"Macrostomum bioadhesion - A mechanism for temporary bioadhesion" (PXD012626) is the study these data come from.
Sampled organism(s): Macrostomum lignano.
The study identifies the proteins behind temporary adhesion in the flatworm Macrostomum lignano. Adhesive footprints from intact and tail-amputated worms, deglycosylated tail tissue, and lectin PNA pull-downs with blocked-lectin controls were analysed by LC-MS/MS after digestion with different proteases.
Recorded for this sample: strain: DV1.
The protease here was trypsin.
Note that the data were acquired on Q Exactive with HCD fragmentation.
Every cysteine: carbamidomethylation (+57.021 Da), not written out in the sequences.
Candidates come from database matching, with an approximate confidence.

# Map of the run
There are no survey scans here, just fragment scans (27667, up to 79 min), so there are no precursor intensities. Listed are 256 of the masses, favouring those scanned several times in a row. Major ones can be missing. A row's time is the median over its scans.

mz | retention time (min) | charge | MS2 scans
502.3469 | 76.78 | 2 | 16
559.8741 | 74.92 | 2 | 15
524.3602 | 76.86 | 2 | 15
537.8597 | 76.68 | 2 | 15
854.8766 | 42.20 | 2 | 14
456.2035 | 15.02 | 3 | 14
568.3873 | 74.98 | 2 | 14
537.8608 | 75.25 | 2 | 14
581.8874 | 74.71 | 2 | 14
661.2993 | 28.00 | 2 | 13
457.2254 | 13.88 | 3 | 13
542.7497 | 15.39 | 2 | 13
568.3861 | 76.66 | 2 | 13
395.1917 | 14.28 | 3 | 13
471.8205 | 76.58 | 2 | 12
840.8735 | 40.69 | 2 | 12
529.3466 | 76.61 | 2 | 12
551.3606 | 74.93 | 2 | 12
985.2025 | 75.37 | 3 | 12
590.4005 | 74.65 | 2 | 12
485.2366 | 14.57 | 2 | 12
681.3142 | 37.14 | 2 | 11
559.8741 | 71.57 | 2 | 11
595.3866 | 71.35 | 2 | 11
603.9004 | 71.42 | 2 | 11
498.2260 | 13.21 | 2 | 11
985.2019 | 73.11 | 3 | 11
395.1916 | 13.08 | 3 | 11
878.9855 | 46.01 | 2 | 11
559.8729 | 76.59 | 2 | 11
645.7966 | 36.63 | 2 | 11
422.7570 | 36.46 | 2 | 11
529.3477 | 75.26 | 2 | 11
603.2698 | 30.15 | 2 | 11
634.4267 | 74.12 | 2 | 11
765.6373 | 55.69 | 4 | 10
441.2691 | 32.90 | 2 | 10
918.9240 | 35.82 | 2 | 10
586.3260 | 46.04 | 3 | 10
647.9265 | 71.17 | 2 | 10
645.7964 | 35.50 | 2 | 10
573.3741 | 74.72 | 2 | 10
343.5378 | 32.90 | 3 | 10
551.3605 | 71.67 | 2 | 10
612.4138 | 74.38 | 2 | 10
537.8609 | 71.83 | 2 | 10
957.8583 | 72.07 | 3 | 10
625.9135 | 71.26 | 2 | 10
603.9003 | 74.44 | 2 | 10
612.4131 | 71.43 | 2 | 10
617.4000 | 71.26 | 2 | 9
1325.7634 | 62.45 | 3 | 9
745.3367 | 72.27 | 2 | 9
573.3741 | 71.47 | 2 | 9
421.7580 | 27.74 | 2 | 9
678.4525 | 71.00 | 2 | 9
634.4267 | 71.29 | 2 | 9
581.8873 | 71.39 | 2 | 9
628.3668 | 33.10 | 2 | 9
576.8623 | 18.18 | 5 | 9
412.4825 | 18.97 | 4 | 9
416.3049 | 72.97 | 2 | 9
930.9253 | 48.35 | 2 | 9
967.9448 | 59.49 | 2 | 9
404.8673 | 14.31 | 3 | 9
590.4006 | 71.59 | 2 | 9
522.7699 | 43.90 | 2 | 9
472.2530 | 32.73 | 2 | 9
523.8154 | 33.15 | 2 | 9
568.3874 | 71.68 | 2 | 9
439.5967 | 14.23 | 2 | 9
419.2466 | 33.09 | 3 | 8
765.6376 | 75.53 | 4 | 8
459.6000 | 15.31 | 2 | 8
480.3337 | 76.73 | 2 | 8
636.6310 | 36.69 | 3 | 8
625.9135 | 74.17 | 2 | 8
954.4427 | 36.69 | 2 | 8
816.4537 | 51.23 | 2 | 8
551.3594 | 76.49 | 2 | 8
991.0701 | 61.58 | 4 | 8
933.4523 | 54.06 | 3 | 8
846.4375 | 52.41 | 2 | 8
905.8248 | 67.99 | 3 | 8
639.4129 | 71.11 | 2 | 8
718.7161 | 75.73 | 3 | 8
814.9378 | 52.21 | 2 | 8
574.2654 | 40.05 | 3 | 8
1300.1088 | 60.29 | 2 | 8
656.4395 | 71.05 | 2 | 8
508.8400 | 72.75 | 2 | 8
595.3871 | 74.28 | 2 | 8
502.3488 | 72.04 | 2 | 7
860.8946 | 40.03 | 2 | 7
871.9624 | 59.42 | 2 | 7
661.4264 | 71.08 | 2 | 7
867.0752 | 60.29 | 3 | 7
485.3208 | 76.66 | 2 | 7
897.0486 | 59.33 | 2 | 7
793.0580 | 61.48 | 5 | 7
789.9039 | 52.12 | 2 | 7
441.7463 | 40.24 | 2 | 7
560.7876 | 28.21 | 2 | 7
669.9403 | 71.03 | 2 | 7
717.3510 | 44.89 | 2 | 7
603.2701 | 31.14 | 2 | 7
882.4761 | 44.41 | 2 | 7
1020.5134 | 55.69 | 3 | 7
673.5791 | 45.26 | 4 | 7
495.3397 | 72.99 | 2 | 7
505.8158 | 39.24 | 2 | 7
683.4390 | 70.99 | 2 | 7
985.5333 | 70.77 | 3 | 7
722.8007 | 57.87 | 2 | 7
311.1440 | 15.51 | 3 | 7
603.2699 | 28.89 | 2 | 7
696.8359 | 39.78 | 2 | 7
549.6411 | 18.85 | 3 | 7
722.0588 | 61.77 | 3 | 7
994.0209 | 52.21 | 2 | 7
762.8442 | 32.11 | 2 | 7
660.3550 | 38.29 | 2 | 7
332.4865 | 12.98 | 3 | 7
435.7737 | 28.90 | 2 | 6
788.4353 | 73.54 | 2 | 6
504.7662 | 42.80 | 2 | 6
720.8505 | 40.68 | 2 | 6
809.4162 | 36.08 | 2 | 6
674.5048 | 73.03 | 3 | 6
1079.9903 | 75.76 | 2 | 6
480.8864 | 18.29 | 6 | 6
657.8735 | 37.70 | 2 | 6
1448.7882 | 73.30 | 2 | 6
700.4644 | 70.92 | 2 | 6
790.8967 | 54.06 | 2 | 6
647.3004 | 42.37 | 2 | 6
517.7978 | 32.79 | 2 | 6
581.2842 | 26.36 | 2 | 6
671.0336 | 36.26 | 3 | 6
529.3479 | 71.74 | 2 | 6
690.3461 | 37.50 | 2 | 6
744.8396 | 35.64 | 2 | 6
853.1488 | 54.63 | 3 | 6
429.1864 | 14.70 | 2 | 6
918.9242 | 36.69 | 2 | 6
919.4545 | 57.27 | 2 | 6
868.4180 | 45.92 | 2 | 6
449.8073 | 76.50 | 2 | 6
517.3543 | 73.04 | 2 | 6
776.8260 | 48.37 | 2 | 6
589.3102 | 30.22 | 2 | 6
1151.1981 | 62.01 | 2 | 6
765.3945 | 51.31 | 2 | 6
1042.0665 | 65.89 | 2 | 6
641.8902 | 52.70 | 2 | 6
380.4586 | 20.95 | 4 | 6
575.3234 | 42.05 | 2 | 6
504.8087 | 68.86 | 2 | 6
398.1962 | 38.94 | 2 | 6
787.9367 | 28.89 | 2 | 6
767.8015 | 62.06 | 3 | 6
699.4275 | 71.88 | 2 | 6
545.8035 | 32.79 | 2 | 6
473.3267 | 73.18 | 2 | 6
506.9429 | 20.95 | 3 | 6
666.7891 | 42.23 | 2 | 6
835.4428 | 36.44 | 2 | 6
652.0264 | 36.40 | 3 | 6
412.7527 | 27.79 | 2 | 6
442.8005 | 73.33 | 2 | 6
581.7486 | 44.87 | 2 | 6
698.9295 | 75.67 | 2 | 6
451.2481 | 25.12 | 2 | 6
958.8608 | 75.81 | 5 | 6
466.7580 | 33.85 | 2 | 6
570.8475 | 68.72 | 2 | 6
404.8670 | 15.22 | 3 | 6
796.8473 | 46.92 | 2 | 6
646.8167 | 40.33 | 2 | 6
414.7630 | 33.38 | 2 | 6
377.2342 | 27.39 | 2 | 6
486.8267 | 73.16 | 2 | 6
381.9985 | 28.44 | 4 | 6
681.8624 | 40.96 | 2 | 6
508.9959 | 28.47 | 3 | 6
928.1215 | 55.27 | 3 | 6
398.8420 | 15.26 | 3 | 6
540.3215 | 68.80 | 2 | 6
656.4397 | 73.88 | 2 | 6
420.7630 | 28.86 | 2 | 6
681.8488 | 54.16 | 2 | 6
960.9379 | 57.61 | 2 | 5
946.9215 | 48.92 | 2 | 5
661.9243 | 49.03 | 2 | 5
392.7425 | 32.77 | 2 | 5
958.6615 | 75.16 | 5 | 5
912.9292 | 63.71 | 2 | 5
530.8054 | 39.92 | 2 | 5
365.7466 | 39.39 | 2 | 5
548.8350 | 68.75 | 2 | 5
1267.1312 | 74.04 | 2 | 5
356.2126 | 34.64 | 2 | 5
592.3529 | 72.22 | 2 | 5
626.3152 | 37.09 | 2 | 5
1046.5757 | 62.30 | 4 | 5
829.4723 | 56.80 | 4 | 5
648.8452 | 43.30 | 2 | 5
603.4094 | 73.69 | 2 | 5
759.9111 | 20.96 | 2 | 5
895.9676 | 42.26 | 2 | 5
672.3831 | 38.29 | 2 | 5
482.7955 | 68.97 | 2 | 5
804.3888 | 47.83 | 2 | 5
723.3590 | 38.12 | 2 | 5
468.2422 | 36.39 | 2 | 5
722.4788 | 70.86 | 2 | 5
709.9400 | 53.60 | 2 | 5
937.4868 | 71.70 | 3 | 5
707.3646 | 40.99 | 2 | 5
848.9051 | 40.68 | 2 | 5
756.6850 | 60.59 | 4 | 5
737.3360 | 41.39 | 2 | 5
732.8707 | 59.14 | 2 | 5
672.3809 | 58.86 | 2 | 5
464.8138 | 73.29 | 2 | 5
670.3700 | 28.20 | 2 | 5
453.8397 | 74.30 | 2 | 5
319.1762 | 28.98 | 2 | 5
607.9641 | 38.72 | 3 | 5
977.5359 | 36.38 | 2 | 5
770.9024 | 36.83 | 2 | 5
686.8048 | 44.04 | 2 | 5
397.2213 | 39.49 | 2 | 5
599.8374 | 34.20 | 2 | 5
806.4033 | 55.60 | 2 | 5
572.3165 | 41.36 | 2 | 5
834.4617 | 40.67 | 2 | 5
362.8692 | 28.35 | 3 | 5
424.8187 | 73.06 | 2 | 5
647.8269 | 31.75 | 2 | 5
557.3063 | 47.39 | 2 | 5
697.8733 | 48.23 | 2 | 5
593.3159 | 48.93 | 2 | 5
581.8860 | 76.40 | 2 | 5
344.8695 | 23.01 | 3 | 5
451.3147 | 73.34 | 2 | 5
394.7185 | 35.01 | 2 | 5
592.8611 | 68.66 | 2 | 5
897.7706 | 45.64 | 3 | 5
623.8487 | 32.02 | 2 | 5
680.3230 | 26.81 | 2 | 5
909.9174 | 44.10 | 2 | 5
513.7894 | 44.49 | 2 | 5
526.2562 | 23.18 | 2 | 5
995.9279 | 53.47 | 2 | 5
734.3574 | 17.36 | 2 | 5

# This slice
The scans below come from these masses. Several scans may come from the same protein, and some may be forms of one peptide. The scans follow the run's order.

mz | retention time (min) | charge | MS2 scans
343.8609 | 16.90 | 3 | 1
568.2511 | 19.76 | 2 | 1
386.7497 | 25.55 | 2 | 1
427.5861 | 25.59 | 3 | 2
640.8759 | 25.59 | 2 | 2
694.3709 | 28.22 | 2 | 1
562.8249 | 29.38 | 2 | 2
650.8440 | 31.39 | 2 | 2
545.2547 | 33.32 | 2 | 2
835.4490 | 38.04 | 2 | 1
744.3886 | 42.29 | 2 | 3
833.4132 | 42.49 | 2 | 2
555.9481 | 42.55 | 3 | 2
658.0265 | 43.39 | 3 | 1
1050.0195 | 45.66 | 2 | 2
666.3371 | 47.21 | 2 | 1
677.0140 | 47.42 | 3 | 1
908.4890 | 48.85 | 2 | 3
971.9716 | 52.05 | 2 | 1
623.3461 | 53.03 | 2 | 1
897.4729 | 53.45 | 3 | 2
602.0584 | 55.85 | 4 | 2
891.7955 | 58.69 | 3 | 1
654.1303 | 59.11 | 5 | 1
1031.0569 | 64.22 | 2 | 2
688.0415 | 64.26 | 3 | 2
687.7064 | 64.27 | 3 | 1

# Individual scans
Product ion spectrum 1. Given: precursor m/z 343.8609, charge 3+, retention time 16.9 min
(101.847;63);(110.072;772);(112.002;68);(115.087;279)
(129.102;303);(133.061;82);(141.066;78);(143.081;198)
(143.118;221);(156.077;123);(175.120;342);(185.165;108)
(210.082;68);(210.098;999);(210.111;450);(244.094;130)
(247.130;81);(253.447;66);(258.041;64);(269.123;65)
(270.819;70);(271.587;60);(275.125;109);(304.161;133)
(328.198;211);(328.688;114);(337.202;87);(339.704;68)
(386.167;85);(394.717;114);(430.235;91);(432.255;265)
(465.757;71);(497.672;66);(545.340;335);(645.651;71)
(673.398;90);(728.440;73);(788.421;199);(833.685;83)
Possible identities:
* VAADQIKER: 0.99
Peak identities:
- 143.118: a_2
- 175.120: y_1
- 304.161: y_2
- 328.198: y_5-H2O^2
- 328.688: y_5-NH3^2
- 337.202: y_5^2
- 386.167: internal AADQ
- 394.717: y_6^2
- 430.235: y_7^2
- 432.255: y_3
- 465.757: y_8^2
- 545.340: y_4
- 673.398: y_5
- 788.421: y_6

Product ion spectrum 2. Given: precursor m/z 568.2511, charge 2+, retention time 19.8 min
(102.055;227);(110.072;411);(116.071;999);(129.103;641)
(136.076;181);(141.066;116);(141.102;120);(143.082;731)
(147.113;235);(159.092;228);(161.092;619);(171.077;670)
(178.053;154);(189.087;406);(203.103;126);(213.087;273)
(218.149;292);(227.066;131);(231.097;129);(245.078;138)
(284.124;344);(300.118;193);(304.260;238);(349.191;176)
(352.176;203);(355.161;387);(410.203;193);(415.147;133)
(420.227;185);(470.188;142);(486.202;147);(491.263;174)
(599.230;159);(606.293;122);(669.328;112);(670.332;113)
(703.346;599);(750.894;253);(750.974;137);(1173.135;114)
Possible identities:
* STEDPDAAMAK: 0.99
Peak identities:
- 102.055: immonium E
- 129.103: y_1-H2O
- 147.113: y_1
- 161.092: a_2
- 171.077: b_2-H2O
- 189.087: b_2
- 218.149: y_2
- 284.124: internal PDA
- 300.118: b_3-H2O
- 349.191: y_3
- 352.176: y_7^2
- 355.161: internal PDAA
- 415.147: b_4-H2O
- 420.227: y_4
- 486.202: internal PDAAM
- 491.263: y_5
- 606.293: y_6
- 703.346: y_7

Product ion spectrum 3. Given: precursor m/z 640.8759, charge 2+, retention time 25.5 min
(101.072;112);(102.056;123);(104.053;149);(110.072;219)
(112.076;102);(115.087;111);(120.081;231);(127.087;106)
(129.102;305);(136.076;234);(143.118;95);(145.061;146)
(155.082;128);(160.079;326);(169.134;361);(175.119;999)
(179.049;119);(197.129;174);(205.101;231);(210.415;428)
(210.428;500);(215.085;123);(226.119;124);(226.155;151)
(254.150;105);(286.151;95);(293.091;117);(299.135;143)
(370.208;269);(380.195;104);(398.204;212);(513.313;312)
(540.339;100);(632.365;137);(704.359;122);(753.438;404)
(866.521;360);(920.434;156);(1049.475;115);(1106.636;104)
Possible identities:
* SGGPVLTRPLQR: 0.99
Peak identities:
- 101.072: immonium Q
- 145.061: b_2
- 175.119: y_1
- 254.150: internal GPV
- 286.151: y_2-NH3
- 299.135: b_4
- 370.208: a_5
- 380.195: b_5-H2O
- 398.204: b_5
- 513.313: y_4
- 540.339: y_9^2
- 632.365: p-NH3^2
- 753.438: y_6-NH3
- 866.521: y_7-NH3
- 1106.636: b_11

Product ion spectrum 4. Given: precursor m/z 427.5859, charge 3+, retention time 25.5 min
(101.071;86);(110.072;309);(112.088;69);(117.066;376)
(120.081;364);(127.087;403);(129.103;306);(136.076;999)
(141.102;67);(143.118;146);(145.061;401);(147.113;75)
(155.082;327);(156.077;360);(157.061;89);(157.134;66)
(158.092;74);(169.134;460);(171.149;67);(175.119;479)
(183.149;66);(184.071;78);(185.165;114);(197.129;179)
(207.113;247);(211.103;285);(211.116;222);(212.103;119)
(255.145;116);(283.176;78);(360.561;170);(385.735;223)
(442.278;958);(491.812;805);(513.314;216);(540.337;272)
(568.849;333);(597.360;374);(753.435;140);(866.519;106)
The same neutral mass as scan 3, at another charge and at about the same time. The peaks in common include scan 3's b_2, y_1, y_4 and y_9^2.
Possible identities:
* SGGPVLTRPLQR: 0.99
Peak identities:
- 101.071: immonium Q
- 112.088: immonium R-NH3
- 117.066: a_2
- 127.087: internal GP-CO
- 145.061: b_2
- 155.082: internal GP
- 158.092: y_1-NH3
- 169.134: internal PV-CO
- 175.119: y_1
- 184.071: b_3-H2O
- 197.129: internal PV
- 212.103: internal GGP
- 360.561: y_9^3
- 385.735: y_6^2
- 442.278: y_7^2
- 491.812: y_8^2
- 513.314: y_4
- 540.337: y_9^2
- 568.849: y_10^2
- 597.360: y_11^2
- 753.435: y_6-NH3
- 866.519: y_7-NH3

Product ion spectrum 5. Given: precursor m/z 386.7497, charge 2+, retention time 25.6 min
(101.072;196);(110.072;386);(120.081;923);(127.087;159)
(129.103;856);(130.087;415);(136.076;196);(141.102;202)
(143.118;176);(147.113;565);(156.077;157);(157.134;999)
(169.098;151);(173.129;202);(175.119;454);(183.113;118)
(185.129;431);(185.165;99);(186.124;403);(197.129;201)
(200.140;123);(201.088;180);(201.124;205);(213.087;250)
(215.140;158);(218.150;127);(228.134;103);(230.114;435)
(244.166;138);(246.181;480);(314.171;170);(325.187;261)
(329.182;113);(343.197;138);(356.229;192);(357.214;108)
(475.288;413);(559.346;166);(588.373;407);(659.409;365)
Possible identities:
* LAITQVK: 0.90
Peak identities:
- 101.072: immonium Q
- 129.103: y_1-H2O
- 130.087: y_1-NH3
- 147.113: y_1
- 157.134: a_2
- 185.129: b_2
- 246.181: y_2
- 325.187: internal ITQ-H2O
- 329.182: internal TQV
- 343.197: internal ITQ
- 356.229: y_3-H2O
- 357.214: y_3-NH3
- 475.288: y_4
- 588.373: y_5
- 659.409: y_6

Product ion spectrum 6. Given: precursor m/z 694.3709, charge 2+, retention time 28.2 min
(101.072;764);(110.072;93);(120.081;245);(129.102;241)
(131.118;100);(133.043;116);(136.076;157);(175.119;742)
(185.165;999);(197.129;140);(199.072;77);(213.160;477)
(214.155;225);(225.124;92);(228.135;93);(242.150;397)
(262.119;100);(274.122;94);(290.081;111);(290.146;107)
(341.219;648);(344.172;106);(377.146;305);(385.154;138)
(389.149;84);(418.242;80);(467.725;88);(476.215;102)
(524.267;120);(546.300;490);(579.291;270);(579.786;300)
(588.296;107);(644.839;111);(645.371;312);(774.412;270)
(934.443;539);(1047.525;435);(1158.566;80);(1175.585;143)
Possible identities:
* VLQLCEVGAKDR: 0.99
Peak identities:
- 101.072: immonium Q
- 133.043: immonium C(cam)
- 175.119: y_1
- 185.165: a_2
- 213.160: b_2
- 214.155: internal LQ-CO
- 228.135: internal VGA
- 242.150: internal LQ
- 274.122: internal LC
- 290.081: internal CE
- 290.146: y_2
- 341.219: b_3
- 389.149: internal CEV
- 418.242: y_3
- 467.725: y_8^2
- 524.267: y_9^2
- 546.300: y_5
- 579.291: y_10-H2O^2
- 579.786: y_10-NH3^2
- 588.296: y_10^2
- 644.839: y_11^2
- 645.371: y_6
- 774.412: y_7
- 934.443: y_8
- 1047.525: y_9
- 1158.566: y_10-NH3
- 1175.585: y_10

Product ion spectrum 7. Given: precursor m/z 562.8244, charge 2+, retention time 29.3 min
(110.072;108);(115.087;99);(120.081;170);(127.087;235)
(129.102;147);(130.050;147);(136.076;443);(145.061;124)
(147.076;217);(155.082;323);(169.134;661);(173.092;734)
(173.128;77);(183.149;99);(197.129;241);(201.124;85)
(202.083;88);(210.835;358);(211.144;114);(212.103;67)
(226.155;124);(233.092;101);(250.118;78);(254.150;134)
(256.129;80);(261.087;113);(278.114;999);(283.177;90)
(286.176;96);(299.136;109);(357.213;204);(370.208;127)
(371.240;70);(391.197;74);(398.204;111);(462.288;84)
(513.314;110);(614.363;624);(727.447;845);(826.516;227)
Compared with scan 4, the neutral mass is about 156.10 Da lighter. The peaks in common include scan 4's b_2. Shifted by that mass, divided by the ion's charge: scan 4's y_4 to 357.213 (y_3 here), y_9^2 to 462.288 (y_8^2 here).
Possible identities:
* SGGPVLTRPLQ: 0.99
Peak identities:
- 130.050: y_1-NH3
- 145.061: b_2
- 147.076: y_1
- 202.083: b_3
- 212.103: internal GGP
- 254.150: internal GPV
- 299.136: b_4
- 357.213: y_3
- 370.208: a_5
- 371.240: internal LTR
- 398.204: b_5
- 462.288: y_8^2
- 513.314: y_4
- 614.363: y_5
- 727.447: y_6
- 826.516: y_7

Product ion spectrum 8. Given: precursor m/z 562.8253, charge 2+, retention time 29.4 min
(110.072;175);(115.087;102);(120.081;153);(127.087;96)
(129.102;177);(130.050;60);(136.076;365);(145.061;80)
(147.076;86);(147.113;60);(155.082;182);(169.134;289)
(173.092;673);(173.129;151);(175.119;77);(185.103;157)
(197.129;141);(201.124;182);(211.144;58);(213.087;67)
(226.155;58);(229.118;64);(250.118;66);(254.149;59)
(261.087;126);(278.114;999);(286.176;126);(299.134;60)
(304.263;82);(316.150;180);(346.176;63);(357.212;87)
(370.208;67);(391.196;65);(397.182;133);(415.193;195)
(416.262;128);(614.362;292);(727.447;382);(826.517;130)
Same precursor as scan 7 and at about the same time. Recurring here: that scan's b_2, b_4, y_1, y_3, y_5, y_6 and y_7.
Possible identities:
* SGGPVLTRPLQ: 0.99
Peak identities:
- 130.050: y_1-NH3
- 145.061: b_2
- 147.076: y_1
- 299.134: b_4
- 357.212: y_3
- 614.362: y_5
- 727.447: y_6
- 826.517: y_7

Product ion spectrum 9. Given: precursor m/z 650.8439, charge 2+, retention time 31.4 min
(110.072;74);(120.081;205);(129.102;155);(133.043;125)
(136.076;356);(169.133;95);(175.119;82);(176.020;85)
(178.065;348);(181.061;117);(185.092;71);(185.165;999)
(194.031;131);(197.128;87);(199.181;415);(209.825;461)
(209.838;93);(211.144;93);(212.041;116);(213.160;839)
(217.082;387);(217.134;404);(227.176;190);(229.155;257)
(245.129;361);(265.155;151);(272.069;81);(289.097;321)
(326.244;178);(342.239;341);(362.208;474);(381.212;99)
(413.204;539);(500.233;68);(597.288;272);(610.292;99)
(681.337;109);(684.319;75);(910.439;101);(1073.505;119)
Possible identities:
* ILYSNVSNYAR with an M+1 precursor: 0.45
Peak identities:
- 136.076: immonium Y
- 175.119: y_1
- 199.181: a_2
- 227.176: b_2
- 610.292: y_5
- 910.439: y_8
- 1073.505: y_9

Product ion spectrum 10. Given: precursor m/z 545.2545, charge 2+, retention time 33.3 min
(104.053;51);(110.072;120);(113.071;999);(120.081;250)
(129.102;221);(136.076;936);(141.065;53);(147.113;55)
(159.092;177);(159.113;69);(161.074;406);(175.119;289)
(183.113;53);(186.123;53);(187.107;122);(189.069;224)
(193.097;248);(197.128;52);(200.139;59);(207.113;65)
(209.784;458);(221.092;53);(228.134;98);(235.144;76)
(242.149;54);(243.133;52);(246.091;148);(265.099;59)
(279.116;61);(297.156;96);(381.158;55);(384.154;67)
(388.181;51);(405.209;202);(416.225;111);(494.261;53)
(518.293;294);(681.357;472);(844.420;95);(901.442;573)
Possible identities:
* GMGYYLTER: 0.99
Peak identities:
- 104.053: immonium M
- 136.076: immonium Y
- 161.074: a_2
- 175.119: y_1
- 189.069: b_2
- 193.097: internal GY-CO
- 221.092: internal GY
- 246.091: b_3
- 384.154: internal GYY
- 388.181: y_3-NH3
- 405.209: y_3
- 518.293: y_4
- 681.357: y_5
- 844.420: y_6
- 901.442: y_7

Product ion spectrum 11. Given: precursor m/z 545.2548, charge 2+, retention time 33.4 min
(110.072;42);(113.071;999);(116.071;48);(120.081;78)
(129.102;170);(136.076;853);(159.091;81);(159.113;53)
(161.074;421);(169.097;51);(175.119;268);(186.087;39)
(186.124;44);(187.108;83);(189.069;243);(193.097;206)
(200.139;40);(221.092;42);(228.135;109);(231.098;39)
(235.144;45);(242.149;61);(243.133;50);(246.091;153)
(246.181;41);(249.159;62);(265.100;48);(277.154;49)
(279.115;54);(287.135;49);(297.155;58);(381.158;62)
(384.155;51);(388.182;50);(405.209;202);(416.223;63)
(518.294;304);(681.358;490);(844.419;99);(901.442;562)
Same precursor as scan 10 and at about the same time. Recurring here: scan 10's b_2, b_3, y_1, y_3, y_4, y_5, y_6 and y_7.
Possible identities:
* GMGYYLTER: 0.99
Peak identities:
- 136.076: immonium Y
- 161.074: a_2
- 175.119: y_1
- 189.069: b_2
- 193.097: internal GY-CO
- 221.092: internal GY
- 231.098: internal TE
- 246.091: b_3
- 249.159: internal YL-CO
- 277.154: internal YL
- 287.135: y_2-NH3
- 384.155: internal GYY
- 388.182: y_3-NH3
- 405.209: y_3
- 518.294: y_4
- 681.358: y_5
- 844.419: y_6
- 901.442: y_7

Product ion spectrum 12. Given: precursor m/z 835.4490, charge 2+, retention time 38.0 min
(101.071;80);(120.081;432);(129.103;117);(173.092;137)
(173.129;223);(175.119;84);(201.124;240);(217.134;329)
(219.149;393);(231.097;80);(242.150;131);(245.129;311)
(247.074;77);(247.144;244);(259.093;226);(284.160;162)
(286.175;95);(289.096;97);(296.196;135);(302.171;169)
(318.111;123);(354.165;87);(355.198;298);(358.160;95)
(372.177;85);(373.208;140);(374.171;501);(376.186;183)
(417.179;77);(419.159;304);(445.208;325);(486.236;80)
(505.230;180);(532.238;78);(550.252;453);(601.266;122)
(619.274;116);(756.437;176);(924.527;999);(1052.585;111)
Possible identities:
* FVEELQPAPLGQSVR: 0.99
Peak identities:
- 101.071: immonium Q
- 120.081: immonium F
- 175.119: y_1
- 219.149: a_2
- 247.144: b_2
- 354.165: internal EEL-H2O
- 358.160: internal VEE
- 372.177: internal EEL
- 376.186: b_3
- 505.230: b_4
- 756.437: y_7
- 924.527: y_9
- 1052.585: y_10

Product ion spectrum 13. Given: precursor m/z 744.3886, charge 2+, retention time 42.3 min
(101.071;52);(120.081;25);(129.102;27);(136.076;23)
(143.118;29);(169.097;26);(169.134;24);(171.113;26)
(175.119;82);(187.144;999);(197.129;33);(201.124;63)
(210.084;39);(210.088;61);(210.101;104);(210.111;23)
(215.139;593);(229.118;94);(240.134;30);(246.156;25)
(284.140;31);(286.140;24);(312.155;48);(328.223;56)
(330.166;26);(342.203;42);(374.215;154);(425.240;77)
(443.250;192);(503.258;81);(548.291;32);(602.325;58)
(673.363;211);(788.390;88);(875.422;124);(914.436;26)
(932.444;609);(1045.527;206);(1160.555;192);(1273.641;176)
Possible identities:
* TILDIGSDAVEGAAR: 0.99
Peak identities:
- 143.118: internal IG-CO
- 171.113: internal IG
- 175.119: y_1
- 187.144: a_2
- 197.129: b_2-H2O
- 201.124: internal LD-CO
- 215.139: b_2
- 229.118: internal LD
- 246.156: y_2
- 286.140: internal DIG
- 328.223: b_3
- 342.203: internal ILD
- 374.215: y_4
- 425.240: b_4-H2O
- 443.250: b_4
- 503.258: y_5
- 602.325: y_6
- 673.363: y_7
- 788.390: y_8
- 875.422: y_9
- 914.436: y_10-H2O
- 932.444: y_10
- 1045.527: y_11
- 1160.555: y_12
- 1273.641: y_13

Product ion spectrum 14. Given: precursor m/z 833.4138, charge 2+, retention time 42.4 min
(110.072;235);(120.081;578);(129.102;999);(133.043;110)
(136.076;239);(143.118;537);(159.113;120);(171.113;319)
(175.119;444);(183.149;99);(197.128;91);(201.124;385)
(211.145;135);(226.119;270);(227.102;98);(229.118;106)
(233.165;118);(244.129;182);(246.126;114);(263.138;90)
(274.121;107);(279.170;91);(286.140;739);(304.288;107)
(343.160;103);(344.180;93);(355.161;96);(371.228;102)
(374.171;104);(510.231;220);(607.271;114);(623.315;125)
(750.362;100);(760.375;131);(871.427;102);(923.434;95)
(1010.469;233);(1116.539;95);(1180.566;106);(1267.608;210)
Possible identities:
* GLDISGISYHIGYDR: 0.99
Peak identities:
- 110.072: immonium H
- 136.076: immonium Y
- 143.118: a_2
- 171.113: b_2
- 175.119: y_1
- 201.124: internal IS
- 229.118: internal LD
- 286.140: b_3
- 371.228: internal ISGI
- 510.231: y_4
- 623.315: y_5
- 760.375: y_6
- 923.434: y_7
- 1010.469: y_8
- 1180.566: y_10
- 1267.608: y_11

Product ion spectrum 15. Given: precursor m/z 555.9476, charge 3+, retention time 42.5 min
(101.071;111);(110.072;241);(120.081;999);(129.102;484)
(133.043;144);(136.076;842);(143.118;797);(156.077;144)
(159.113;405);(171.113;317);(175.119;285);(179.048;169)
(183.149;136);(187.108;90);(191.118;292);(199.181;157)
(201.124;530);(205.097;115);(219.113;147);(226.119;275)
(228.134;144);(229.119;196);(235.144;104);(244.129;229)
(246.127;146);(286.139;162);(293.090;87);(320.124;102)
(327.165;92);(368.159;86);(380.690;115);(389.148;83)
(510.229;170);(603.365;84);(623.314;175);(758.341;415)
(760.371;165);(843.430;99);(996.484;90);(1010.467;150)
The same neutral mass as scan 14, at another charge and at about the same time. Recurring here: scan 14's b_2, b_3, y_1, y_4, y_5, y_6 and y_8.
Possible identities:
* GLDISGISYHIGYDR: 0.99
Peak identities:
- 110.072: immonium H
- 136.076: immonium Y
- 143.118: a_2
- 171.113: b_2
- 175.119: y_1
- 286.139: b_3
- 380.690: y_6^2
- 510.229: y_4
- 623.314: y_5
- 760.371: y_6
- 1010.467: y_8

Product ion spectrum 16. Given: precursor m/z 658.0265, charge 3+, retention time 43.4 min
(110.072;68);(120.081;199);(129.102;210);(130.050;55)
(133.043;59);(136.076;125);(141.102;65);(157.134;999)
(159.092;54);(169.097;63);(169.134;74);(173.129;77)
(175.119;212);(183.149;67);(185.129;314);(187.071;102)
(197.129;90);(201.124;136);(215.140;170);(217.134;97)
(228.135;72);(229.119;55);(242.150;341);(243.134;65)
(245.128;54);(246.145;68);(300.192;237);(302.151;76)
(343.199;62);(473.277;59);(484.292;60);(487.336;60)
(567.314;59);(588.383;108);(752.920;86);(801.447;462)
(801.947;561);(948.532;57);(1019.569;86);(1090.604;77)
Possible identities:
* AIGEPPFGLAATCVTAIKR: 0.99
Peak identities:
- 120.081: immonium F
- 133.043: immonium C(cam)
- 157.134: a_2
- 173.129: internal VT-CO
- 175.119: y_1
- 185.129: b_2
- 187.071: internal GE
- 201.124: internal VT
- 217.134: internal PF-CO
- 242.150: b_3
- 245.128: internal PF
- 302.151: internal PFG
- 487.336: y_4
- 588.383: y_5
- 752.920: y_14^2
- 801.447: y_15^2
- 801.947: y_15^2 iso1
- 948.532: y_8
- 1019.569: y_9
- 1090.604: y_10

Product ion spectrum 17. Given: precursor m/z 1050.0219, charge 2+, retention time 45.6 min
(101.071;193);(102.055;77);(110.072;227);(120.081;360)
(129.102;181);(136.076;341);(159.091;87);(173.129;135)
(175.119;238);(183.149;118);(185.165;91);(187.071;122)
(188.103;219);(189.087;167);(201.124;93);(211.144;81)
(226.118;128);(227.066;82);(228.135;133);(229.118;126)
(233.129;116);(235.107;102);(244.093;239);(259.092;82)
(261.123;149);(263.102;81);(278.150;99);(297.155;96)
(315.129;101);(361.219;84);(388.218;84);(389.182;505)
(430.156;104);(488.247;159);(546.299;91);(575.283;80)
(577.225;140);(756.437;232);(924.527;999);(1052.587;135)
Compared with scan 12, this peptide measures about 429.15 Da heavier. Shared peaks include that scan's y_1, y_7, y_9 and y_10.
Possible identities:
* GEQDFVEELQPAPLGQSVR: 0.99
Peak identities:
- 101.071: immonium Q
- 102.055: immonium E
- 120.081: immonium F
- 175.119: y_1
- 187.071: b_2
- 297.155: internal QPA
- 315.129: b_3
- 361.219: y_3
- 430.156: b_4
- 546.299: y_5
- 577.225: b_5
- 756.437: y_7
- 924.527: y_9
- 1052.587: y_10

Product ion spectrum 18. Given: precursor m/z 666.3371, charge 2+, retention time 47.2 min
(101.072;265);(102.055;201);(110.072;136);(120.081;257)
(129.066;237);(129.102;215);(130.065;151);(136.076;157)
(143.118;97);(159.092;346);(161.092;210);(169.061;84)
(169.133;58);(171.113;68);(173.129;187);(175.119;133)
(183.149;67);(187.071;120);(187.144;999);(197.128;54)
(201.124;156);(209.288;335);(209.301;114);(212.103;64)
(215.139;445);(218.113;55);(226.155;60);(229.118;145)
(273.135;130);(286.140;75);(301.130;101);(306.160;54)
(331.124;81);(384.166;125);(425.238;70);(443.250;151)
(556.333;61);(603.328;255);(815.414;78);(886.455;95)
Compared with scan 13, this peptide measures about 156.10 Da lighter. Recurring here: scan 13's b_2 and b_4. Shifted by that mass: scan 13's y_4 to 218.113 (y_3 here).
Possible identities:
* TILDIGSDAVEGAA: 0.99
Peak identities:
- 102.055: immonium E
- 161.092: y_2
- 187.144: a_2
- 197.128: b_2-H2O
- 215.139: b_2
- 218.113: y_3
- 286.140: internal DIG
- 331.124: internal GSDA
- 425.238: b_4-H2O
- 443.250: b_4
- 556.333: b_5
- 815.414: b_8
- 886.455: b_9

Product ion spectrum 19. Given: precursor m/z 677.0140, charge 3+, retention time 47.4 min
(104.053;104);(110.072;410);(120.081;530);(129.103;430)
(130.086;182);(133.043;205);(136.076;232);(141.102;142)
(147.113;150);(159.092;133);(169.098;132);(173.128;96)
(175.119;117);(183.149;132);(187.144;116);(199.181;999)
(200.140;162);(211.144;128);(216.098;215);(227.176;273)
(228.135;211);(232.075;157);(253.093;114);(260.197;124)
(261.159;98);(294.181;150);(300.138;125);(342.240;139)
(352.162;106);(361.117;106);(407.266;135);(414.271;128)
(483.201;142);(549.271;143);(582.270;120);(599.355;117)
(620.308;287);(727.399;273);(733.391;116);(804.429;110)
Possible identities:
* LIMVDHVASVCAIACELK: 0.90
Peak identities:
- 104.053: immonium M
- 110.072: immonium H
- 129.103: y_1-H2O
- 130.086: y_1-NH3
- 133.043: immonium C(cam)
- 147.113: y_1
- 199.181: a_2
- 227.176: b_2
- 260.197: y_2
- 352.162: internal VDH
- 361.117: internal ACE
- 483.201: internal MVDH
- 549.271: y_4
- 620.308: y_5
- 733.391: y_6
- 804.429: y_7

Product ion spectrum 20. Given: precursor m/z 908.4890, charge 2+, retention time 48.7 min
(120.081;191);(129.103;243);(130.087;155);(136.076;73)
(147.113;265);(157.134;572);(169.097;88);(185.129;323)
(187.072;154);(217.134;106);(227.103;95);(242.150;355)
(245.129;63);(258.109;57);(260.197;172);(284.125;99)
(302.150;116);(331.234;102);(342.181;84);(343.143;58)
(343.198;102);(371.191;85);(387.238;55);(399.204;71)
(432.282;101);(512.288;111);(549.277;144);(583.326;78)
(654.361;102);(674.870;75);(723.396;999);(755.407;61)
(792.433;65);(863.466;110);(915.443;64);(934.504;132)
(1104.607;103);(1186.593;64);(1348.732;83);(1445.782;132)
Against scan 16, the neutral mass is about 156.09 Da lighter. Recurring here: that scan's b_2 and b_3. Moved by the same mass: that scan's y_4 to 331.234 (y_3 here), y_5 to 432.282 (y_4 here), y_8 to 792.433 (y_7 here), y_9 to 863.466 (y_8 here), y_10 to 934.504 (y_9 here).
Possible identities:
* AIGEPPFGLAATCVTAIK: 0.99
Peak identities:
- 120.081: immonium F
- 129.103: y_1-H2O
- 130.087: y_1-NH3
- 147.113: y_1
- 157.134: a_2
- 185.129: b_2
- 187.072: internal GE
- 217.134: internal PF-CO
- 227.103: internal EP
- 242.150: b_3
- 245.129: internal PF
- 260.197: y_2
- 284.125: internal GEP
- 302.150: internal PFG
- 331.234: y_3
- 342.181: internal PPF
- 343.198: a_4
- 371.191: b_4
- 399.204: internal PPFG
- 432.282: y_4
- 512.288: internal PPFGL
- 583.326: internal PPFGLA
- 674.870: y_13^2
- 723.396: y_14^2
- 792.433: y_7
- 863.466: y_8
- 934.504: y_9
- 1104.607: y_11
- 1348.732: y_13
- 1445.782: y_14

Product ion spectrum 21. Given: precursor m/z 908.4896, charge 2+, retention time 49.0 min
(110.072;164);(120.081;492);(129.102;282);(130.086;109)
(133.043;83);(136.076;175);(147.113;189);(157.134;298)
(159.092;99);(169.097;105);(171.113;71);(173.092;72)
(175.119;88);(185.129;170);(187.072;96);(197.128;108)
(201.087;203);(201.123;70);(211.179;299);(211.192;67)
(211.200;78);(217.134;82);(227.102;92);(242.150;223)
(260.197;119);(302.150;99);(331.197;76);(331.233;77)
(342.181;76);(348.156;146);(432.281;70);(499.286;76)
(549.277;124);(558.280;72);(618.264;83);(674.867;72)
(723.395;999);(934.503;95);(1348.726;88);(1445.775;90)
The same precursor as scan 20 and at about the same time. Shared peaks include that scan's y_2, y_3, y_4, y_9, y_13, y_13^2, y_14 and y_14^2.
Possible identities:
* AIGEPPFGLAATCVTAIK: 0.99
Peak identities:
- 120.081: immonium F
- 129.102: y_1-H2O
- 130.086: y_1-NH3
- 133.043: immonium C(cam)
- 147.113: y_1
- 157.134: a_2
- 171.113: internal IG
- 173.092: internal AT
- 185.129: b_2
- 187.072: internal GE
- 201.123: internal VT
- 227.102: internal EP
- 242.150: b_3
- 260.197: y_2
- 302.150: internal PFG
- 331.233: y_3
- 342.181: internal PPF
- 432.281: y_4
- 674.867: y_13^2
- 723.395: y_14^2
- 934.503: y_9
- 1348.726: y_13
- 1445.775: y_14

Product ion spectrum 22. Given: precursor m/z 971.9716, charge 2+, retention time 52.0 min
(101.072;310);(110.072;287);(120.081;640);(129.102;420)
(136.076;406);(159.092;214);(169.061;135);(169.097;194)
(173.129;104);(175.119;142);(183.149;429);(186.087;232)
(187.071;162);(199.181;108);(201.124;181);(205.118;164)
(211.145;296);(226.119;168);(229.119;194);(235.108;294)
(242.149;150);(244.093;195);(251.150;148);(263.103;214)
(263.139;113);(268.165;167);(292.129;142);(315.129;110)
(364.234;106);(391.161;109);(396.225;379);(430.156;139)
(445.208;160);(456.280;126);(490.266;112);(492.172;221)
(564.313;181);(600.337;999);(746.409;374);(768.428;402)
Compared with scan 17, the neutral mass is about 156.10 Da lighter. Recurring here: scan 17's b_2, b_3 and b_4. Shifted by that mass: that scan's y_3 to 205.118 (y_2 here), y_7 to 600.337 (y_6 here), y_9 to 768.428 (y_8 here).
Possible identities:
* GEQDFVEELQPAPLGQSV: 0.65
Peak identities:
- 101.072: immonium Q
- 120.081: immonium F
- 169.061: b_2-H2O
- 187.071: b_2
- 205.118: y_2
- 268.165: internal PLG
- 315.129: b_3
- 391.161: internal QDF
- 396.225: internal PLGQ
- 430.156: b_4
- 564.313: internal PAPLGQ
- 600.337: y_6
- 768.428: y_8

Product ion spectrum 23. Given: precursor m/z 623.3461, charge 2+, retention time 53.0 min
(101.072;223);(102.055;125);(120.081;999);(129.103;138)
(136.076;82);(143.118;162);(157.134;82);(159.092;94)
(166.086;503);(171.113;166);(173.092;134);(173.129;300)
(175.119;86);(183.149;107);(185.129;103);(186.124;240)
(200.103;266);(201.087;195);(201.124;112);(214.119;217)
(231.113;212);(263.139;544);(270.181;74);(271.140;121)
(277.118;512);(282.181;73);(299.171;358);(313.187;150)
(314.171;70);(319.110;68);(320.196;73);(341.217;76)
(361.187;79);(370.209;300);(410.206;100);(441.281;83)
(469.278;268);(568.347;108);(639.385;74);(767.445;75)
Possible identities:
* VAQAVVAQLAEF: 0.99
Peak identities:
- 101.072: immonium Q
- 102.055: immonium E
- 120.081: immonium F
- 143.118: a_2
- 157.134: internal LA-CO
- 166.086: y_1
- 171.113: b_2
- 173.092: internal AE-CO
- 185.129: internal LA
- 200.103: internal AQ
- 201.087: internal AE
- 270.181: internal AVV
- 271.140: internal AQA
- 277.118: y_2-H2O
- 299.171: b_3
- 313.187: internal AQL
- 314.171: internal LAE
- 341.217: internal AVVA
- 370.209: b_4
- 441.281: a_5
- 469.278: b_5
- 568.347: b_6
- 639.385: b_7
- 767.445: b_8

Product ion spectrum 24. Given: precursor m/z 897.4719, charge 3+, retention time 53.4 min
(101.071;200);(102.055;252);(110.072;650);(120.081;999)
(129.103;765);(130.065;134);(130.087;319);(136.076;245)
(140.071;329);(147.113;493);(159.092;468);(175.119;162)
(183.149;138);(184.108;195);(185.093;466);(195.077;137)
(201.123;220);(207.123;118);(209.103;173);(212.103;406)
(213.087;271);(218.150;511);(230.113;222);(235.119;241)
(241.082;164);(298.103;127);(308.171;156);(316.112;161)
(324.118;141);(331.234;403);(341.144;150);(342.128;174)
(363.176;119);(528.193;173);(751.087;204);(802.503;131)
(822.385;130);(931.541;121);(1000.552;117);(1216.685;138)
Possible identities:
* QTEEGFLVHAPHQWVEGLTTVLAK: 0.90
Peak identities:
- 101.071: a_1
- 102.055: immonium E
- 110.072: immonium H
- 120.081: immonium F
- 129.103: y_1-H2O
- 130.087: y_1-NH3
- 147.113: y_1
- 159.092: immonium W
- 201.123: y_2-NH3
- 207.123: internal PH-CO
- 209.103: internal HA
- 212.103: b_2-H2O
- 213.087: b_2-NH3
- 218.150: y_2
- 230.113: b_2
- 235.119: internal PH
- 298.103: internal EEG-H2O
- 308.171: internal VHA
- 316.112: internal EEG
- 331.234: y_3
- 341.144: b_3-H2O
- 342.128: b_3-NH3
- 363.176: internal PHQ
- 528.193: b_5-NH3
- 802.503: y_8
- 822.385: b_14-NH3^2
- 931.541: y_9
- 1216.685: y_11

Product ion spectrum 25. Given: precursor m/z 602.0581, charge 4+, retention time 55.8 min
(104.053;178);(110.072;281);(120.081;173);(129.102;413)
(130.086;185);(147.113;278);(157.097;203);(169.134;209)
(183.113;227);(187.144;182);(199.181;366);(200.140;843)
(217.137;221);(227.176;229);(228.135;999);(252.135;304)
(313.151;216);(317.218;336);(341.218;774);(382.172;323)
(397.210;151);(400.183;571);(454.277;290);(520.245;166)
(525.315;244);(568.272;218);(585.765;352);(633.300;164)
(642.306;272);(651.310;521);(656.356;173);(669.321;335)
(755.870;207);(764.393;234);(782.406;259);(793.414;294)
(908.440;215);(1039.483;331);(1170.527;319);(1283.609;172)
Possible identities:
* SPGSAPATIINLLMMDHMAHGLK: 0.98
Peak identities:
- 104.053: immonium M
- 110.072: immonium H
- 129.102: y_1-H2O
- 130.086: y_1-NH3
- 147.113: y_1
- 157.097: a_2
- 199.181: internal II-CO
- 200.140: internal IN-CO
- 227.176: internal II
- 228.135: internal IN
- 313.151: internal PGSA
- 317.218: y_3
- 341.218: internal IIN
- 382.172: b_5-H2O
- 397.210: y_7^2
- 400.183: b_5
- 454.277: y_4
- 520.245: y_9^2
- 525.315: y_5
- 568.272: b_7
- 585.765: y_10^2
- 633.300: y_11-H2O^2
- 642.306: y_11^2
- 651.310: b_8-H2O
- 656.356: y_6
- 669.321: b_8
- 755.870: y_13^2
- 764.393: b_9-H2O
- 782.406: b_9
- 793.414: y_7
- 908.440: y_8
- 1039.483: y_9
- 1170.527: y_10
- 1283.609: y_11

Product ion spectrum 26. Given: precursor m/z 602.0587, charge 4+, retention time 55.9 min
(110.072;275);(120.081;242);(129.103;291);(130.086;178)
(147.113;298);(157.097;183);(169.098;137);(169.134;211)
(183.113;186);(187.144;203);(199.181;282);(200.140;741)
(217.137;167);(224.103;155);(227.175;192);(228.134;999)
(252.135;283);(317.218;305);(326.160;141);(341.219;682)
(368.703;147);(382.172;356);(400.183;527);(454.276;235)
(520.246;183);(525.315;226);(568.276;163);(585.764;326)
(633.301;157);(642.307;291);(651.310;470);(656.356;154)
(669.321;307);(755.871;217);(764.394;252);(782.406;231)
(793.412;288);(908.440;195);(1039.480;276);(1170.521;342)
Same precursor as scan 25 and at about the same time. Shared peaks include that scan's y_7, y_8, y_9, y_9^2, y_10, y_10^2, y_11^2 and y_13^2.
Possible identities:
* SPGSAPATIINLLMMDHMAHGLK: 0.98
Peak identities:
- 110.072: immonium H
- 129.103: y_1-H2O
- 130.086: y_1-NH3
- 147.113: y_1
- 157.097: a_2
- 169.098: internal AP
- 199.181: internal II-CO
- 200.140: internal IN-CO
- 224.103: b_3-H2O
- 227.175: internal II
- 228.134: internal IN
- 317.218: y_3
- 341.219: internal IIN
- 382.172: b_5-H2O
- 400.183: b_5
- 454.276: y_4
- 520.246: y_9^2
- 525.315: y_5
- 568.276: b_7
- 585.764: y_10^2
- 633.301: y_11-H2O^2
- 642.307: y_11^2
- 651.310: b_8-H2O
- 656.356: y_6
- 669.321: b_8
- 755.871: y_13^2
- 764.394: b_9-H2O
- 782.406: b_9
- 793.412: y_7
- 908.440: y_8
- 1039.480: y_9
- 1170.521: y_10

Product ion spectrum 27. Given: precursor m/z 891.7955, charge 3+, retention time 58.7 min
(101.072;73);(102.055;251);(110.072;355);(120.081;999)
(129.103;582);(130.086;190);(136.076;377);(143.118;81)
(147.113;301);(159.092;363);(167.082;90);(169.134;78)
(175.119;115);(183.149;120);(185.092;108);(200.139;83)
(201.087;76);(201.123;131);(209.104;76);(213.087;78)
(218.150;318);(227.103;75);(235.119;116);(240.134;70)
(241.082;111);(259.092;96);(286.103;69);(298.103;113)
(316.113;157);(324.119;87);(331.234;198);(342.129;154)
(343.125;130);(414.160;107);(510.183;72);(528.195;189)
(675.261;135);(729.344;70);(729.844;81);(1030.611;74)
Relative to scan 24, the neutral mass is about 17.03 Da lighter. Recurring here: that scan's y_1, y_2 and y_3. Moved by the same mass: scan 24's b_2 to 213.087.
Possible identities:
* [-17.0265]-QTEEGFLVHAPHQWVEGLTTVLAK: 0.90
Peak identities:
- 101.072: immonium Q
- 102.055: immonium E
- 110.072: immonium H
- 120.081: immonium F
- 129.103: y_1-H2O
- 130.086: y_1-NH3
- 147.113: y_1
- 159.092: immonium W
- 185.092: a_2
- 200.139: y_2-H2O
- 201.123: y_2-NH3
- 209.104: internal HA
- 213.087: b_2
- 218.150: y_2
- 235.119: internal PH
- 241.082: internal EE-H2O
- 259.092: internal EE
- 298.103: internal EEG-H2O
- 316.113: internal EEG
- 324.119: b_3-H2O
- 331.234: y_3
- 342.129: b_3
- 510.183: b_5-H2O
- 528.195: b_5
- 675.261: b_6
- 729.344: b_13^2
- 729.844: b_13^2 iso1
- 1030.611: y_10

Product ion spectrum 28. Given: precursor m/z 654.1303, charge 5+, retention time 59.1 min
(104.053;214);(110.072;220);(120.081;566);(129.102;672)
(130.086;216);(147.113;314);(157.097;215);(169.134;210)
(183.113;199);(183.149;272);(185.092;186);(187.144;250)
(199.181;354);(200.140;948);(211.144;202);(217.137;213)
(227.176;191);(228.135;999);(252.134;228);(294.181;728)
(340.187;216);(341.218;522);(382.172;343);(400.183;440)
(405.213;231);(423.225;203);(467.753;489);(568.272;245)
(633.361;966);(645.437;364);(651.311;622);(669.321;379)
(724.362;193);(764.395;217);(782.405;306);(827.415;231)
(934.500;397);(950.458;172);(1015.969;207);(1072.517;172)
Possible identities:
* SPGSAPATIINLLMMDHMAHGLKMDPIEFK with an M+1 precursor: 0.85
Peak identities:
- 104.053: immonium M
- 110.072: immonium H
- 120.081: immonium F
- 129.102: y_1-H2O
- 130.086: y_1-NH3
- 147.113: y_1
- 157.097: a_2
- 183.149: internal PI-CO
- 185.092: b_2
- 199.181: internal II-CO
- 200.140: internal IN-CO
- 211.144: internal PI
- 227.176: internal II
- 228.135: internal IN
- 294.181: y_2
- 340.187: internal PIE
- 341.218: internal IIN
- 382.172: b_5-H2O
- 400.183: b_5
- 405.213: y_3-H2O
- 423.225: y_3
- 568.272: b_7
- 633.361: y_5
- 651.311: b_8-H2O
- 669.321: b_8
- 764.395: b_9-H2O
- 782.405: b_9
- 827.415: y_14^2
- 950.458: y_16^2
- 1015.969: y_17^2
- 1072.517: y_18^2

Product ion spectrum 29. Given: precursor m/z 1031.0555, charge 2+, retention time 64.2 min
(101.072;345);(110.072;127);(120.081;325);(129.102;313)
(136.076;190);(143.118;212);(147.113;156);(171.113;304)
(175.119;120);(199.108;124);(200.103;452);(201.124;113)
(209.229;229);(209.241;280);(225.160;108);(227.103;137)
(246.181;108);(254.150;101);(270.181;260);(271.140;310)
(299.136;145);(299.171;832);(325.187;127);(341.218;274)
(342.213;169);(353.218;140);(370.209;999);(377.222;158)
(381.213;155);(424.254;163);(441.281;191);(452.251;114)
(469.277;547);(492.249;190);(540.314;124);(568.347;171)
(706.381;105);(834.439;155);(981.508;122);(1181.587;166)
Compared with scan 23, the neutral mass is about 815.42 Da heavier. The peaks in common include that scan's b_2, b_3, b_4, b_5 and b_6. Shifted by that mass: that scan's y_1 to 981.508 (y_9 here).
Possible identities:
* VAQAVVAQLAEFGATLDMVK: 0.99
Peak identities:
- 101.072: immonium Q
- 120.081: immonium F
- 129.102: y_1-H2O
- 143.118: a_2
- 147.113: y_1
- 171.113: b_2
- 200.103: internal AQ
- 246.181: y_2
- 270.181: internal AVV
- 271.140: internal AQA
- 299.171: b_3
- 341.218: internal AVVA
- 342.213: a_4
- 370.209: b_4
- 377.222: y_3
- 441.281: a_5
- 452.251: b_5-NH3
- 469.277: b_5
- 492.249: y_4
- 568.347: b_6
- 706.381: y_6
- 834.439: y_8
- 981.508: y_9
- 1181.587: y_11

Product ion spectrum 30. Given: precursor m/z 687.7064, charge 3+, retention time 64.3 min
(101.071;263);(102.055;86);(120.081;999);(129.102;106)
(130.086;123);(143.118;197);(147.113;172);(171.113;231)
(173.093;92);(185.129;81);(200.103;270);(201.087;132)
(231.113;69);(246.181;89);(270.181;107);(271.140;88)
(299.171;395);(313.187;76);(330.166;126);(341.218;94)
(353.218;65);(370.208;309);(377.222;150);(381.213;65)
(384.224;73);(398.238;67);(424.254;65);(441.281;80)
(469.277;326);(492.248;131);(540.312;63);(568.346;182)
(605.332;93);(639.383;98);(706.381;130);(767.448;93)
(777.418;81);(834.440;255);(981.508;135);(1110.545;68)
Same neutral mass as scan 29, at another charge and at about the same time. Recurring here: that scan's b_6, y_1, y_2, y_3, y_4, y_6, y_8 and y_9.
Possible identities:
* VAQAVVAQLAEFGATLDMVK: 0.99
Peak identities:
- 101.071: immonium Q
- 102.055: immonium E
- 120.081: immonium F
- 129.102: y_1-H2O
- 130.086: y_1-NH3
- 143.118: a_2
- 147.113: y_1
- 171.113: b_2
- 173.093: internal AT
- 185.129: internal LA
- 200.103: internal AQ
- 201.087: internal AE
- 246.181: y_2
- 270.181: internal AVV
- 271.140: internal AQA
- 299.171: b_3
- 313.187: internal AQL
- 330.166: internal TLD
- 341.218: internal AVVA
- 370.208: b_4
- 377.222: y_3
- 384.224: internal AQLA
- 398.238: internal QAVV
- 441.281: a_5
- 469.277: b_5
- 492.248: y_4
- 568.346: b_6
- 605.332: y_5
- 639.383: b_7
- 706.381: y_6
- 767.448: b_8
- 777.418: y_7
- 834.440: y_8
- 981.508: y_9
- 1110.545: y_10

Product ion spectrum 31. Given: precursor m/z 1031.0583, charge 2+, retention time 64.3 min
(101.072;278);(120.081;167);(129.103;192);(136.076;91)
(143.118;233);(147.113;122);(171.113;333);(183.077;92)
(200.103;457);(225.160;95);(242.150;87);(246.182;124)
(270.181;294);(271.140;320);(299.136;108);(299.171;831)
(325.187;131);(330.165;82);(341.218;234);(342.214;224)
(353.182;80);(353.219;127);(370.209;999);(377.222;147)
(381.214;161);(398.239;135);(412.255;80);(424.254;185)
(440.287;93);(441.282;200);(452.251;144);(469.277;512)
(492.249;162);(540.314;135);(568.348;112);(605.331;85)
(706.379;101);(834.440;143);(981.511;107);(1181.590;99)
Same neutral mass as scan 30, at another charge and at about the same time. Recurring here: scan 30's y_1, y_2, y_3, y_4, y_5, y_6, y_8 and y_9.
Possible identities:
* VAQAVVAQLAEFGATLDMVK: 0.99
Peak identities:
- 101.072: immonium Q
- 120.081: immonium F
- 129.103: y_1-H2O
- 143.118: a_2
- 147.113: y_1
- 171.113: b_2
- 200.103: internal AQ
- 242.150: internal QL
- 246.182: y_2
- 270.181: internal AVV
- 271.140: internal AQA
- 299.171: b_3
- 330.165: internal TLD
- 341.218: internal AVVA
- 342.214: a_4
- 353.182: b_4-NH3
- 370.209: b_4
- 377.222: y_3
- 398.239: internal QAVV
- 412.255: internal VAQL
- 441.282: a_5
- 452.251: b_5-NH3
- 469.277: b_5
- 492.249: y_4
- 568.348: b_6
- 605.331: y_5
- 706.379: y_6
- 834.440: y_8
- 981.511: y_9
- 1181.590: y_11

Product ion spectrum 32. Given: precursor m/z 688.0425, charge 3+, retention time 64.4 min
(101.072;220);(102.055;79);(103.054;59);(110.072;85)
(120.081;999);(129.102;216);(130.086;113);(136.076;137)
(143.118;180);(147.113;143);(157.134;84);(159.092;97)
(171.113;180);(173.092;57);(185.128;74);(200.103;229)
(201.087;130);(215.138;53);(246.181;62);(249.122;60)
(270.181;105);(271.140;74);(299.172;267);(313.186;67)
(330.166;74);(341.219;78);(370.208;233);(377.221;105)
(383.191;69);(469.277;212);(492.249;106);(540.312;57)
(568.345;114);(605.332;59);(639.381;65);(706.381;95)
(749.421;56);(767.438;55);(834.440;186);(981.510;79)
Possible identities:
* VAQAVVAQLAEFGATLDMVK with an M+1 precursor: 0.99
Peak identities:
- 101.072: immonium Q
- 102.055: immonium E
- 120.081: immonium F
- 129.102: y_1-H2O
- 130.086: y_1-NH3
- 143.118: a_2
- 147.113: y_1
- 157.134: internal LA-CO
- 171.113: b_2
- 173.092: internal AT
- 185.128: internal LA
- 200.103: internal AQ
- 201.087: internal AE
- 215.138: internal TL
- 246.181: y_2
- 270.181: internal AVV
- 271.140: internal AQA
- 299.172: b_3
- 313.186: internal AQL
- 330.166: internal TLD
- 341.219: internal AVVA
- 370.208: b_4
- 377.221: y_3
- 469.277: b_5
- 492.249: y_4
- 568.345: b_6
- 605.332: y_5
- 639.381: b_7
- 706.381: y_6
- 767.438: b_8
- 834.440: y_8
- 981.510: y_9

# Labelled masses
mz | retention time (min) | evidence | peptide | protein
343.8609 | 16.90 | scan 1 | VAADQIKER | FAD-binding PCMH-type domain-containing protein (A0A1I8GWF4)
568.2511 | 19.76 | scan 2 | STEDPDAAMAK | FAD-binding PCMH-type domain-containing protein (A0A1I8GWF4)
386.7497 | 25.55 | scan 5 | LAITQVK | Clathrin heavy chain (A0A267GYG9)
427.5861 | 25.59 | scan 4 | SGGPVLTRPLQR | FAD-binding PCMH-type domain-containing protein (A0A1I8GWF4)
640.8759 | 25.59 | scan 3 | SGGPVLTRPLQR | FAD-binding PCMH-type domain-containing protein (A0A1I8GWF4)
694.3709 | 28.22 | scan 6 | VLQLCEVGAKDR | FAD-binding PCMH-type domain-containing protein (A0A1I8GWF4)
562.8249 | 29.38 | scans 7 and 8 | SGGPVLTRPLQ | FAD-binding PCMH-type domain-containing protein (A0A1I8GWF4)
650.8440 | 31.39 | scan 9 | ILYSNVSNYAR with an M+1 precursor (only a guess) | Clathrin heavy chain (A0A267GYG9), if the peptide is right
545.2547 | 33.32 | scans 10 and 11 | GMGYYLTER | FAD-binding PCMH-type domain-containing protein (A0A1I8GWF4)
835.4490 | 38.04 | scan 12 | FVEELQPAPLGQSVR | FAD-binding PCMH-type domain-containing protein (A0A1I8GWF4)
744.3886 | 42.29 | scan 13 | TILDIGSDAVEGAAR | FAD-binding PCMH-type domain-containing protein (A0A1I8GWF4)
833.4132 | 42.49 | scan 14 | GLDISGISYHIGYDR | FAD-binding PCMH-type domain-containing protein (A0A1I8GWF4)
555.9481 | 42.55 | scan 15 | GLDISGISYHIGYDR | FAD-binding PCMH-type domain-containing protein (A0A1I8GWF4)
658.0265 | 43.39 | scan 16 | AIGEPPFGLAATCVTAIKR | FAD-binding PCMH-type domain-containing protein (A0A1I8GWF4)
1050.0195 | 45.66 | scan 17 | GEQDFVEELQPAPLGQSVR | FAD-binding PCMH-type domain-containing protein (A0A1I8GWF4)
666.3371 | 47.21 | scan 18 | TILDIGSDAVEGAA | FAD-binding PCMH-type domain-containing protein (A0A1I8GWF4)
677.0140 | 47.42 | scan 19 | LIMVDHVASVCAIACELK | FAD-binding PCMH-type domain-containing protein (A0A1I8GWF4)
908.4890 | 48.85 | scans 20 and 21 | AIGEPPFGLAATCVTAIK | FAD-binding PCMH-type domain-containing protein (A0A1I8GWF4)
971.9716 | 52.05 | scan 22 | GEQDFVEELQPAPLGQSV (uncertain) | FAD-binding PCMH-type domain-containing protein (A0A1I8GWF4), if the peptide is right
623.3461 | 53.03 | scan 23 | VAQAVVAQLAEF | FAD-binding PCMH-type domain-containing protein (A0A1I8GWF4)
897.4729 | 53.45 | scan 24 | QTEEGFLVHAPHQWVEGLTTVLAK | FAD-binding PCMH-type domain-containing protein (A0A1I8GWF4)
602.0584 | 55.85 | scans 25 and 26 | SPGSAPATIINLLMMDHMAHGLK | FAD-binding PCMH-type domain-containing protein (A0A1I8GWF4)
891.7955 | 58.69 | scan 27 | [-17.0265]-QTEEGFLVHAPHQWVEGLTTVLAK | FAD-binding PCMH-type domain-containing protein (A0A1I8GWF4)
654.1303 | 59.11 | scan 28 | SPGSAPATIINLLMMDHMAHGLKMDPIEFK with an M+1 precursor | FAD-binding PCMH-type domain-containing protein (A0A1I8GWF4)
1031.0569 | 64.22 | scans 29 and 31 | VAQAVVAQLAEFGATLDMVK | FAD-binding PCMH-type domain-containing protein (A0A1I8GWF4)
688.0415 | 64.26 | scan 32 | VAQAVVAQLAEFGATLDMVK with an M+1 precursor | FAD-binding PCMH-type domain-containing protein (A0A1I8GWF4)
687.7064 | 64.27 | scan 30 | VAQAVVAQLAEFGATLDMVK | FAD-binding PCMH-type domain-containing protein (A0A1I8GWF4)

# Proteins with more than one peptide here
- Scans 1, 2, 3, 4, 6, 7, 8, 10, 11, 12, 13, 14, 15, 16, 17, 18, 19, 20, 21, 23, 24, 25, 26, 27, 28, 29, 30, 31 and 32: 19 peptides of FAD-binding PCMH-type domain-containing protein (A0A1I8GWF4). These scans cover residues 498-543, 690-700, 728-751, 775-792, 886-915, 970-984, 1017-1036, 1066-1074, 1169-1177, 1226-1244 and 1271-1282 of its 1288 residues. Scan 22 may belong here too.